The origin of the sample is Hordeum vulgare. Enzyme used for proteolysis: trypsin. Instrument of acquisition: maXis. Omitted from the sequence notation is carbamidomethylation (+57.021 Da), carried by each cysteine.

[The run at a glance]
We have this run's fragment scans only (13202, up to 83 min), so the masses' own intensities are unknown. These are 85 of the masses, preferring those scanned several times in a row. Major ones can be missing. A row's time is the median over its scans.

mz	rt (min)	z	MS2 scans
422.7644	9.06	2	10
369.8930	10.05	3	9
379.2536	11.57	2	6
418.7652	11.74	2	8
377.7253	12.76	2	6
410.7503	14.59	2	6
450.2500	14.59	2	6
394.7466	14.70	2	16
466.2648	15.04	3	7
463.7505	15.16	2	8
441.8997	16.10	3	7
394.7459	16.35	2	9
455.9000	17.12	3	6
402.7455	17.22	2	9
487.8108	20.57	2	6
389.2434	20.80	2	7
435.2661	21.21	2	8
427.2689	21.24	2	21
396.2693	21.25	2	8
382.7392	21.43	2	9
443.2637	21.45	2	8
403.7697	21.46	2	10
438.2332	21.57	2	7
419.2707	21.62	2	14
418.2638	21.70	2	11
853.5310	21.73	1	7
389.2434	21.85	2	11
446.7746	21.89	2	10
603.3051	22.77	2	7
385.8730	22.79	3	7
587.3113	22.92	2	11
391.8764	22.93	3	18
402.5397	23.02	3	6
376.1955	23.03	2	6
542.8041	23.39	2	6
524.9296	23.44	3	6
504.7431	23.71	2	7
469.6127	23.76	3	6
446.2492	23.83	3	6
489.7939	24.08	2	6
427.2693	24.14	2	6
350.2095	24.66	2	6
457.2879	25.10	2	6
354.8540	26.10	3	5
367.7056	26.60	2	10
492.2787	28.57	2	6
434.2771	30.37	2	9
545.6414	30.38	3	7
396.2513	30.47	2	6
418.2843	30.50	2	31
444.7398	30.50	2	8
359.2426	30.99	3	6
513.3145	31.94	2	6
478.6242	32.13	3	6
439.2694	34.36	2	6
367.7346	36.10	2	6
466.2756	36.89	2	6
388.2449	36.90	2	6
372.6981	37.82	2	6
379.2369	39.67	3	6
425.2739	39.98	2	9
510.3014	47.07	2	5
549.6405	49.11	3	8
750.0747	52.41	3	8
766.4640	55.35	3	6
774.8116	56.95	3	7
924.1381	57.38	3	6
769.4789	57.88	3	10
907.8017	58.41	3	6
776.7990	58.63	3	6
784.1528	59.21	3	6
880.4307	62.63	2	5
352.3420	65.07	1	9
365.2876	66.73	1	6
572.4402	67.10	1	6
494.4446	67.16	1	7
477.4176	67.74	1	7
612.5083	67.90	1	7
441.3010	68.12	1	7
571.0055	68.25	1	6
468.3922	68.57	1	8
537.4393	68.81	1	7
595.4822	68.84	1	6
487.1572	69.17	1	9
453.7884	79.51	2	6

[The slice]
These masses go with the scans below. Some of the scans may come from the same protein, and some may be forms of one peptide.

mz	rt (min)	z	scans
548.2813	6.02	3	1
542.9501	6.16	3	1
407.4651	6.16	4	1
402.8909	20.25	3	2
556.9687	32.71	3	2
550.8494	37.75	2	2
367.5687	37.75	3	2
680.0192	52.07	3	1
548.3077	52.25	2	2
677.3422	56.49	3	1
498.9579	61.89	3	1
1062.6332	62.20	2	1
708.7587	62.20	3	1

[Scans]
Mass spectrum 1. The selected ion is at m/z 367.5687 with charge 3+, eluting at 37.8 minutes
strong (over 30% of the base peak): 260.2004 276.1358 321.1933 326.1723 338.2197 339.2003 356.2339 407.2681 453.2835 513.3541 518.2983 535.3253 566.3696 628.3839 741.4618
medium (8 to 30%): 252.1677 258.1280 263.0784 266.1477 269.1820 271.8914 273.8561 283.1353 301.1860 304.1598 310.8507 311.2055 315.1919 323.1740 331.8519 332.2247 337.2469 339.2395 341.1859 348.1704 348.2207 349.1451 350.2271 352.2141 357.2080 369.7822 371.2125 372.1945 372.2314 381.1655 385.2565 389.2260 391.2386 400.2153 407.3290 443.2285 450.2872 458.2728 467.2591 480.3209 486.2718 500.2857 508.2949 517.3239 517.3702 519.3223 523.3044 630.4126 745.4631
Likeliest peptide: NKIPLQFIK 0.99
Source protein: Lipoxygenase (LOC123447311, A0A8I6YAA2)
Fragment matches: 260.2004 -> y2, 338.2197 -> b3-H2O, 339.2003 -> b3-NH3, 339.2395 -> internal KIP, 356.2339 -> b3, 407.2681 -> y3, 453.2835 -> b4, 486.2718 -> internal PLQF, 518.2983 -> y4-NH3, 535.3253 -> y4, 566.3696 -> b5, 745.4631 -> y6

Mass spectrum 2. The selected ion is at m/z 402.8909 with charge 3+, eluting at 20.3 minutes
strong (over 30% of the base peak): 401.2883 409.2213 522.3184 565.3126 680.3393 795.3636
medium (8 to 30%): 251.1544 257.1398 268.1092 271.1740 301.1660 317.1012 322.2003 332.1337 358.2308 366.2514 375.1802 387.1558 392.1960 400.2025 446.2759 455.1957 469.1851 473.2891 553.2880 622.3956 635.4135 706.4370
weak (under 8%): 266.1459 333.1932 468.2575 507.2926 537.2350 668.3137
Likeliest peptide: ILGKDDGVSFR 0.90
Source protein: Lipoxygenase (LOC123447311, A0A8I6YAA2)
Fragment matches: 392.1960 -> y3-NH3, 409.2213 -> y3, 565.3126 -> y5, 680.3393 -> y6, 795.3636 -> y7

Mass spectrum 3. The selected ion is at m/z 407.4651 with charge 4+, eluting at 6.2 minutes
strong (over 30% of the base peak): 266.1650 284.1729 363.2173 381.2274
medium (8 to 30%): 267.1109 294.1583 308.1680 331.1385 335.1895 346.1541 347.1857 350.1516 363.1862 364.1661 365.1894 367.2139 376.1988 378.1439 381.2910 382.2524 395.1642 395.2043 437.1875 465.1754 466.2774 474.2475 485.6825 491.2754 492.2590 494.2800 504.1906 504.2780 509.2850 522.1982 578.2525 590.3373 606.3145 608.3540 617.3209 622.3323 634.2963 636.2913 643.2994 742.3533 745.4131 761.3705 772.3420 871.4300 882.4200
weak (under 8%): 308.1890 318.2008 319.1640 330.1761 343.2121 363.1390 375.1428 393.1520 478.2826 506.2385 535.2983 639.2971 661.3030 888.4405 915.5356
Likeliest peptide: MVQEHSGLHVQPHK 0.90
Source protein: 2-isopropylmalate synthase (LOC123452967, A0A8I6XWE1)
Fragment matches: 284.1729 -> y2, 363.2173 -> y3-H2O, 381.2274 -> y3, 395.2043 -> internal HSGL, 478.2826 -> internal LHVQ, 491.2754 -> y4-H2O, 492.2590 -> y4-NH3, 509.2850 -> y4, 608.3540 -> y5, 745.4131 -> y6, 882.4200 -> b8

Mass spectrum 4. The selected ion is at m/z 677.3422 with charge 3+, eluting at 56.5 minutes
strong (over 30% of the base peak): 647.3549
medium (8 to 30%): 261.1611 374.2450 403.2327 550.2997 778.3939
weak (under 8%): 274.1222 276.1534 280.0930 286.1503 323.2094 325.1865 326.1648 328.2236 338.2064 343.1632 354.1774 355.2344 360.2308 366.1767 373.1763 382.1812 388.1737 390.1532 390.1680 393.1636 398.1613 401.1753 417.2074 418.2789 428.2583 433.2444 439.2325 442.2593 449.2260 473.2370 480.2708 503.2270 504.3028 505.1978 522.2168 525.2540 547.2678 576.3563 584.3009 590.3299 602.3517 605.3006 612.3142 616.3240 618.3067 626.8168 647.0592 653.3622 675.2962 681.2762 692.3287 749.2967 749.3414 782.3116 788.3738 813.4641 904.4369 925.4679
Likeliest peptide: LFILDHHDNFMPFLDR 0.99
Source protein: Lipoxygenase (LOC123447311, A0A8I6YAA2)
Fragment matches: 261.1611 -> b2, 366.1767 -> internal LDH, 374.2450 -> b3, 390.1532 -> internal DHH, 393.1636 -> internal NFM, 403.2327 -> y3, 550.2997 -> y4, 602.3517 -> b5, 618.3067 -> b10-NH3²⁺, 626.8168 -> b10²⁺, 647.3549 -> y5, 692.3287 -> b11²⁺, 778.3939 -> y6, 925.4679 -> y7

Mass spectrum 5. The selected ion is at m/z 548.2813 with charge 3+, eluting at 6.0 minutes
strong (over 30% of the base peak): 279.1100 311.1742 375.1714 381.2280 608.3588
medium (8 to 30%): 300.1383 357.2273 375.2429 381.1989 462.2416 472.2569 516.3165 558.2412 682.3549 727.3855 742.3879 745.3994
Against scan 3, the neutral mass is about 15.99 Da heavier. Recurring here: that scan's y3, y5 and y6.
Likeliest peptide: M[Oxidation]VQEHSGLHVQPHK 0.90
Source protein: 2-isopropylmalate synthase (LOC123452967, A0A8I6XWE1)
Fragment matches: 311.1742 -> b3-CH4SO, 375.1714 -> b3, 381.2280 -> y3, 608.3588 -> y5, 745.3994 -> y6

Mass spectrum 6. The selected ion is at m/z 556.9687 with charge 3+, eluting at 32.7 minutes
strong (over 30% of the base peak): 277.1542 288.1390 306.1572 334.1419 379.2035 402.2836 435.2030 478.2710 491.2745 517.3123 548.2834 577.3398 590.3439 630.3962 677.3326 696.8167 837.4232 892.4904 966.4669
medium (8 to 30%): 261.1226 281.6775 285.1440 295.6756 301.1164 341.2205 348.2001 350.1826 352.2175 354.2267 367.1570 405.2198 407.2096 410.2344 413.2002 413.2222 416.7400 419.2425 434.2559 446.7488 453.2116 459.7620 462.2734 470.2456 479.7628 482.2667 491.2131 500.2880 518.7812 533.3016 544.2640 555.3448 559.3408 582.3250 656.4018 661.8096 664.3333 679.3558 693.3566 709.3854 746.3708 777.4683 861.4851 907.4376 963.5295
Likeliest peptide: VGKPAHLEEMVVTMK 0.90
Source protein: Lipoxygenase (LOC123447311, A0A8I6YAA2)
Fragment matches: 295.6756 -> b6²⁺, 306.1572 -> internal PAH, 352.2175 -> b7²⁺, 379.2035 -> y3, 416.7400 -> b8²⁺, 419.2425 -> internal PAHL, 434.2559 -> internal KPAH, 478.2710 -> y4, 548.2834 -> internal PAHLE, 577.3398 -> y5, 590.3439 -> b6, 677.3326 -> internal PAHLEE, 837.4232 -> y7, 966.4669 -> y8

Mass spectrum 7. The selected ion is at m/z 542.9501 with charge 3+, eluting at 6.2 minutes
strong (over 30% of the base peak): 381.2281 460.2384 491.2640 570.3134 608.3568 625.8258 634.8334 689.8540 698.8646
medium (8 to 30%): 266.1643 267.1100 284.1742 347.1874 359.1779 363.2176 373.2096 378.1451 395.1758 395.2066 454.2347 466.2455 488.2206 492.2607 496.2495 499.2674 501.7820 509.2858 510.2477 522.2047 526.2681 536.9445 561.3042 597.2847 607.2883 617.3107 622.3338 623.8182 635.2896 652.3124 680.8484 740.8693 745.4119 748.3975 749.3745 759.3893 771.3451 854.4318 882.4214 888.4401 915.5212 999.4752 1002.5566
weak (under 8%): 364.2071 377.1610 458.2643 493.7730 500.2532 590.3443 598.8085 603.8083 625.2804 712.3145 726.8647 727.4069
Same neutral mass as scan 3, at another charge and at about the same time. The peaks in common include that scan's b8, y2, y3, y4, y5 and y6.
Likeliest peptide: MVQEHSGLHVQPHK 0.99
Source protein: 2-isopropylmalate synthase (LOC123452967, A0A8I6XWE1)
Fragment matches: 266.1643 -> y2-H2O, 267.1100 -> internal EH, 284.1742 -> y2, 359.1779 -> b3, 363.2176 -> y3-H2O, 373.2096 -> y6²⁺, 381.2281 -> y3, 395.2066 -> internal HSGL, 458.2643 -> y8²⁺, 466.2455 -> y12³⁺, 488.2206 -> b4, 492.2607 -> y4-NH3, 499.2674 -> y13³⁺, 501.7820 -> y9²⁺, 509.2858 -> y4, 510.2477 -> b9²⁺, 536.9445 -> p-H2O³⁺, 561.3042 -> y10-H2O²⁺, 570.3134 -> y10²⁺, 597.2847 -> a5, 608.3568 -> y5, 625.2804 -> b5, 625.8258 -> y11-H2O²⁺, 634.8334 -> y11²⁺, 689.8540 -> y12-H2O²⁺, 698.8646 -> y12²⁺, 712.3145 -> b6, 740.8693 -> b13²⁺, 745.4119 -> y6, 748.3975 -> y13²⁺, 854.4318 -> a8, 882.4214 -> b8, 915.5212 -> y8, 1002.5566 -> y9

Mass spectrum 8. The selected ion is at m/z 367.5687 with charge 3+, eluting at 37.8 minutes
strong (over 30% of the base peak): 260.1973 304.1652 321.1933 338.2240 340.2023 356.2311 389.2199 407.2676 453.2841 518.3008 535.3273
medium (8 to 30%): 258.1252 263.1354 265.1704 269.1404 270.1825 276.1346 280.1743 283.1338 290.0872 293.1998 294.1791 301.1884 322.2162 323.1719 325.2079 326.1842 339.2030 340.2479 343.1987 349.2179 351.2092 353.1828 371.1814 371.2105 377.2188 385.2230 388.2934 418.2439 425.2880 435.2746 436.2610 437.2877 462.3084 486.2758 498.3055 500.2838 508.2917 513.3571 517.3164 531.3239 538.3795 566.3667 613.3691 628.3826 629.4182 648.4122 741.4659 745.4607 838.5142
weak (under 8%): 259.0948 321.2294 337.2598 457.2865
The same precursor as scan 1 and at about the same time. Recurring here: that scan's b3, b4, b5, y2, y3, y4 and y6.
Likeliest peptide: NKIPLQFIK 0.99
Source protein: Lipoxygenase (LOC123447311, A0A8I6YAA2)
Fragment matches: 260.1973 -> y2, 276.1346 -> internal QF, 338.2240 -> b3-H2O, 339.2030 -> b3-NH3, 356.2311 -> b3, 389.2199 -> internal LQF, 407.2676 -> y3, 425.2880 -> a4, 435.2746 -> b4-H2O, 436.2610 -> b4-NH3, 453.2841 -> b4, 486.2758 -> internal PLQF, 517.3164 -> y4-H2O, 518.3008 -> y4-NH3, 535.3273 -> y4, 566.3667 -> b5, 648.4122 -> y5, 745.4607 -> y6

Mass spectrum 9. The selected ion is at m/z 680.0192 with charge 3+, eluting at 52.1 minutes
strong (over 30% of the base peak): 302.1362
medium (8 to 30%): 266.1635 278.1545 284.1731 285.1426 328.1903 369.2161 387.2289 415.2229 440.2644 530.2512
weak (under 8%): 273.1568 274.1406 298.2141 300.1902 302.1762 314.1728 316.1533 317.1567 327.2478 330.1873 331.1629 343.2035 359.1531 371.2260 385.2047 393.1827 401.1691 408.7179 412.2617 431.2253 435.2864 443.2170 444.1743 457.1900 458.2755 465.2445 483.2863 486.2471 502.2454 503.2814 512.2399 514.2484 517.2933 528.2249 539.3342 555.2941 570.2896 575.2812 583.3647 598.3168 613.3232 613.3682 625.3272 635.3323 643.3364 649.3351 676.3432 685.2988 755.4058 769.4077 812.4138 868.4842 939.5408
Likeliest peptide: SDVLDLGDFHASLLDGVHK 0.99
Source protein: Lipoxygenase (LOC123447311, A0A8I6YAA2)
Fragment matches: 266.1635 -> y2-H2O, 274.1406 -> a3, 278.1545 -> y5²⁺, 284.1731 -> y2, 302.1362 -> b3, 328.1903 -> internal DVL, 387.2289 -> a4, 401.1691 -> internal DLGD, 415.2229 -> b4, 440.2644 -> y4, 443.2170 -> internal DVLD, 457.1900 -> internal GDFH, 512.2399 -> b5-H2O, 530.2512 -> b5, 555.2941 -> y5, 625.3272 -> b6-H2O, 643.3364 -> b6, 812.4138 -> y15²⁺, 868.4842 -> y8, 939.5408 -> y9

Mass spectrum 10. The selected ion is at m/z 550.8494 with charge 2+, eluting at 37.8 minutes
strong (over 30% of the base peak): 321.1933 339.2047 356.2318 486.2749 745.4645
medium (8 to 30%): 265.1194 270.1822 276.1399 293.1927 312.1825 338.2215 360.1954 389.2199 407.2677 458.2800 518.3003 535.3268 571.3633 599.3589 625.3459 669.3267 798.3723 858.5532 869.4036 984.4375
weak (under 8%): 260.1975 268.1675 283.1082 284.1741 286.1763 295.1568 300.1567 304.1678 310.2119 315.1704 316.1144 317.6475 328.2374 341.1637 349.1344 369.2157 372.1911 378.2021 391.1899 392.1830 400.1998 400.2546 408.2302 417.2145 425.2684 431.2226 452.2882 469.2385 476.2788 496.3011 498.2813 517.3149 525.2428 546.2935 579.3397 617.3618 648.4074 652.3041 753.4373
Same neutral mass as scan 1, in a different charge state and at about the same time. The peaks in common include that scan's b3, y2, y3, y4 and y6.
Likeliest peptide: NKIPLQFIK 0.99
Source protein: Lipoxygenase (LOC123447311, A0A8I6YAA2)
Fragment matches: 260.1975 -> y2, 268.1675 -> y4²⁺, 328.2374 -> a3, 338.2215 -> b3-H2O, 339.2047 -> b3-NH3, 356.2318 -> b3, 389.2199 -> internal LQF, 407.2677 -> y3, 452.2882 -> internal IPLQ, 486.2749 -> internal PLQF, 517.3149 -> y4-H2O, 518.3003 -> y4-NH3, 535.3268 -> y4, 599.3589 -> internal PLQFI, 648.4074 -> y5, 745.4645 -> y6, 858.5532 -> y7
Likely also present: TALTYIDAEGNWHR, charge 3, m/z 549.61; its peaks: 286.1763 -> b3, 312.1825 -> y2, 669.3267 -> y5, 798.3723 -> y6, 869.4036 -> y7, 984.4375 -> y8

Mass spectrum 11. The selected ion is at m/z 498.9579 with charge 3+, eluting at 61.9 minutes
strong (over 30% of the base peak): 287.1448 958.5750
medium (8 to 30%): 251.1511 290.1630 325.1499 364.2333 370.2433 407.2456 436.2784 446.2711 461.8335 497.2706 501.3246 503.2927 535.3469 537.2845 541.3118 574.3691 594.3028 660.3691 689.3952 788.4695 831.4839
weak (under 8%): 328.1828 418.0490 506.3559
Likeliest peptide: [Acetyl]-MLLHGLVDRLTGK 0.99
Source protein: Lipoxygenase (LOC123447311, A0A8I6YAA2)
Fragment matches: 251.1511 -> internal LH, 287.1448 -> b2, 364.2333 -> internal LLH, 537.2845 -> b4, 574.3691 -> y5, 594.3028 -> b5, 689.3952 -> y6, 788.4695 -> y7, 958.5750 -> y9

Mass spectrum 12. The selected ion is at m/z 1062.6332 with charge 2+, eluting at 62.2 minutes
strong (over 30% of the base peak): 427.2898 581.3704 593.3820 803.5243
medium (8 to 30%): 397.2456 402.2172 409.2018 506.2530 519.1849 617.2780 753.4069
Likeliest peptide: SLLPVAGDDLLNLPLPHVIK 0.60
Source protein: Lipoxygenase (LOC123447311, A0A8I6YAA2), if the peptide is right
Fragment matches: 581.3704 -> b6, 593.3820 -> y5, 753.4069 -> b8, 803.5243 -> y7

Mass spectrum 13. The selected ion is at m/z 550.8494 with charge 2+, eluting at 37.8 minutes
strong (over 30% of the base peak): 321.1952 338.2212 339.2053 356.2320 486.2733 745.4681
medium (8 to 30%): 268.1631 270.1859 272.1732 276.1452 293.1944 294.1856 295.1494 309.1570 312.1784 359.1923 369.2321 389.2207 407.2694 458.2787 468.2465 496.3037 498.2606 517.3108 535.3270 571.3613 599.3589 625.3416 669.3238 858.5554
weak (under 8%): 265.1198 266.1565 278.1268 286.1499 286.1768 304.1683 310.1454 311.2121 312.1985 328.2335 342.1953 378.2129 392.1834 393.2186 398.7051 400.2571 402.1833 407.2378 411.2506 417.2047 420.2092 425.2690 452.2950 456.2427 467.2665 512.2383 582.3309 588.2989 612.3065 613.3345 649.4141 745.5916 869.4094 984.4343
The same precursor as scan 10 and at about the same time. Shared peaks include scan 10's b3, y3, y4, y4²⁺, y6 and y7.
Likeliest peptide: NKIPLQFIK 0.90
Source protein: Lipoxygenase (LOC123447311, A0A8I6YAA2)
Fragment matches: 268.1631 -> y4²⁺, 328.2335 -> a3, 338.2212 -> b3-H2O, 339.2053 -> b3-NH3, 356.2320 -> b3, 389.2207 -> internal LQF, 407.2694 -> y3, 486.2733 -> internal PLQF, 535.3270 -> y4, 599.3589 -> internal PLQFI, 745.4681 -> y6, 858.5554 -> y7
Likely also present: TALTYIDAEGNWHR, charge 3, m/z 549.61; its peaks: 286.1768 -> b3, 312.1784 -> y2, 498.2606 -> y3, 612.3065 -> y4, 669.3238 -> y5, 869.4094 -> y7, 984.4343 -> y8

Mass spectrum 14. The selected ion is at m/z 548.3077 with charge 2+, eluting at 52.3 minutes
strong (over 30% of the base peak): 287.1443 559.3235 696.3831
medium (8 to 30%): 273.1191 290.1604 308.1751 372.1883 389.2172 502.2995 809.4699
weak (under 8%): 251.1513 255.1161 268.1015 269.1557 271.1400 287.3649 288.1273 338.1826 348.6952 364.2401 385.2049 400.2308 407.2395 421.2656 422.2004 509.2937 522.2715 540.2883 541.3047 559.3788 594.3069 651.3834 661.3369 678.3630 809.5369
Relative to scan 11, this peptide measures about 399.25 Da lighter. Shared peaks include that scan's b2 and b5. Shifted by that mass: that scan's y7 to 389.2172 (y3 here), y9 to 559.3235 (y5 here).
Likeliest peptide: [Acetyl]-MLLHGLVDR 0.99
Source protein: Lipoxygenase (LOC123447311, A0A8I6YAA2)
Fragment matches: 251.1513 -> internal LH, 273.1191 -> y2-NH3, 287.1443 -> b2, 308.1751 -> internal LHG, 348.6952 -> y6²⁺, 372.1883 -> y3-NH3, 389.2172 -> y3, 400.2308 -> b3, 407.2395 -> internal HGLV, 502.2995 -> y4, 559.3235 -> y5, 594.3069 -> b5, 696.3831 -> y6, 809.4699 -> y7

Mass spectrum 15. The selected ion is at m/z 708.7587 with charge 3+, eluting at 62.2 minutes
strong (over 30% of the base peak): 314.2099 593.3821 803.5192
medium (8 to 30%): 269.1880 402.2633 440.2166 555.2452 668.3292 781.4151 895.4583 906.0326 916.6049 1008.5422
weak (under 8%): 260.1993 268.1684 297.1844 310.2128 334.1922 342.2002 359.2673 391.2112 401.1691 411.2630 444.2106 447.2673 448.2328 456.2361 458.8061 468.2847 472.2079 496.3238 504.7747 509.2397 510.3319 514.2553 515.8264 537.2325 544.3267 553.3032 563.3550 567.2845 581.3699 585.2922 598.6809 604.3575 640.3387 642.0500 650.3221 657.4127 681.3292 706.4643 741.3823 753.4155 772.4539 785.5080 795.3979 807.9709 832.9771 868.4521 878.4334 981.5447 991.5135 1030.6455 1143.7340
Likeliest peptide: SLLPVAGDDLLNLPLPHVIK 0.99
Source protein: Lipoxygenase (LOC123447311, A0A8I6YAA2)
Fragment matches: 260.1993 -> y2, 268.1684 -> internal PVA, 310.2128 -> internal LPV, 314.2099 -> b3, 334.1922 -> internal PHV, 359.2673 -> y3, 401.1691 -> internal GDDL, 402.2633 -> y7²⁺, 411.2630 -> b4, 440.2166 -> internal PVAGD, 458.8061 -> y8²⁺, 496.3238 -> y4, 510.3319 -> b5, 515.8264 -> y9²⁺, 544.3267 -> internal PLPHV, 555.2452 -> internal PVAGDD, 563.3550 -> b6-H2O, 581.3699 -> b6, 593.3821 -> y5, 604.3575 -> y17³⁺, 642.0500 -> y18³⁺, 657.4127 -> internal PLPHVI, 706.4643 -> y6, 753.4155 -> b8, 772.4539 -> y14²⁺, 803.5192 -> y7, 807.9709 -> y15²⁺, 868.4521 -> b9, 906.0326 -> y17²⁺, 916.6049 -> y8, 1030.6455 -> y9, 1143.7340 -> y10

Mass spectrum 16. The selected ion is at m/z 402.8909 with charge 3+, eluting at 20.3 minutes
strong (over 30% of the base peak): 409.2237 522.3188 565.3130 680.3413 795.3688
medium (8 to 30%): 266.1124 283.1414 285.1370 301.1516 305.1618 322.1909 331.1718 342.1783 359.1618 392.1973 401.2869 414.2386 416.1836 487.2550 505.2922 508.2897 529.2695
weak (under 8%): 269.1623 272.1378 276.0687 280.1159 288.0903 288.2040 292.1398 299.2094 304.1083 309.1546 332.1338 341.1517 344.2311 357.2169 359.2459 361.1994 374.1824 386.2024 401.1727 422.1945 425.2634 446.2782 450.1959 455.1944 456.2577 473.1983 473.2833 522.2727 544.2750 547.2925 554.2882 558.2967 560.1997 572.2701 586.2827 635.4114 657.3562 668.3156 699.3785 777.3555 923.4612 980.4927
The same precursor as scan 2 and at about the same time. Shared peaks include that scan's y3, y5, y6 and y7.
Likeliest peptide: ILGKDDGVSFR 0.99
Source protein: Lipoxygenase (LOC123447311, A0A8I6YAA2)
Fragment matches: 299.2094 -> internal LGK, 301.1516 -> internal GKD, 305.1618 -> y2-NH3, 322.1909 -> y2, 359.1618 -> internal KDD, 392.1973 -> y3-NH3, 409.2237 -> y3, 414.2386 -> internal LGKD, 416.1836 -> internal GKDD, 508.2897 -> y4, 547.2925 -> y10²⁺, 565.3130 -> y5, 680.3413 -> y6, 699.3785 -> b7, 777.3555 -> y7-H2O, 795.3688 -> y7, 923.4612 -> y8, 980.4927 -> y9

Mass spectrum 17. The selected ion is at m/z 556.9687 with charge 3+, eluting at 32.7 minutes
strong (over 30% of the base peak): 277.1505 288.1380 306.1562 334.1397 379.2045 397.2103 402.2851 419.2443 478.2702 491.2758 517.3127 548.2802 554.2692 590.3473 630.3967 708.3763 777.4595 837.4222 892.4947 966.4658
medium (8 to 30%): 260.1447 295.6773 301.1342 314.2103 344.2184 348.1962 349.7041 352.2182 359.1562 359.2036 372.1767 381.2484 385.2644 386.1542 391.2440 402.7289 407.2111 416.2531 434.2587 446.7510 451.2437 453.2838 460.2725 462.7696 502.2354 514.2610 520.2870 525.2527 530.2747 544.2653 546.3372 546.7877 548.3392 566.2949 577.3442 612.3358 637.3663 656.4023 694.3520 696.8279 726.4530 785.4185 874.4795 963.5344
Same precursor as scan 6 and at about the same time. The peaks in common include scan 6's b6, b6²⁺, b7²⁺, y3, y4, y5, y7 and y8.
Likeliest peptide: VGKPAHLEEMVVTMK 0.99
Source protein: Lipoxygenase (LOC123447311, A0A8I6YAA2)
Fragment matches: 260.1447 -> y2-H2O, 295.6773 -> b6²⁺, 306.1562 -> internal PAH, 352.2182 -> b7²⁺, 372.1767 -> internal LEE, 379.2045 -> y3, 419.2443 -> internal PAHL, 453.2838 -> b5, 478.2702 -> y4, 546.7877 -> b10²⁺, 577.3442 -> y5, 590.3473 -> b6, 708.3763 -> y6, 785.4185 -> y14²⁺, 837.4222 -> y7, 966.4658 -> y8

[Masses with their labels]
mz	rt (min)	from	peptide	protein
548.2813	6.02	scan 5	M[Oxidation]VQEHSGLHVQPHK	2-isopropylmalate synthase (A0A8I6XWE1)
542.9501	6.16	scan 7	MVQEHSGLHVQPHK	2-isopropylmalate synthase (A0A8I6XWE1)
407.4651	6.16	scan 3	MVQEHSGLHVQPHK	2-isopropylmalate synthase (A0A8I6XWE1)
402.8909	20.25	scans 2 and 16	ILGKDDGVSFR	Lipoxygenase (A0A8I6YAA2)
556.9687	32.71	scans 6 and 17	VGKPAHLEEMVVTMK	Lipoxygenase (A0A8I6YAA2)
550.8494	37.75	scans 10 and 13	NKIPLQFIK	Lipoxygenase (A0A8I6YAA2)
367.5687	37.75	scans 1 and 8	NKIPLQFIK	Lipoxygenase (A0A8I6YAA2)
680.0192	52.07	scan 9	SDVLDLGDFHASLLDGVHK	Lipoxygenase (A0A8I6YAA2)
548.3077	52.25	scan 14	[Acetyl]-MLLHGLVDR	Lipoxygenase (A0A8I6YAA2)
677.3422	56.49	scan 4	LFILDHHDNFMPFLDR	Lipoxygenase (A0A8I6YAA2)
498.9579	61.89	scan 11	[Acetyl]-MLLHGLVDRLTGK	Lipoxygenase (A0A8I6YAA2)
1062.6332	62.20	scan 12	SLLPVAGDDLLNLPLPHVIK (uncertain)	Lipoxygenase (A0A8I6YAA2), if the peptide is right
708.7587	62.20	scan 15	SLLPVAGDDLLNLPLPHVIK	Lipoxygenase (A0A8I6YAA2)

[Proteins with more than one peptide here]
- Scans 1, 2, 4, 6, 8, 9, 10, 11, 13, 14, 15, 16 and 17: 8 peptides of Lipoxygenase (LOC123447311, A0A8I6YAA2). These scans cover residues 1-13, 32-61, 78-92, 331-359 and 432-447 of its 878 residues. Scan 12 may belong here too.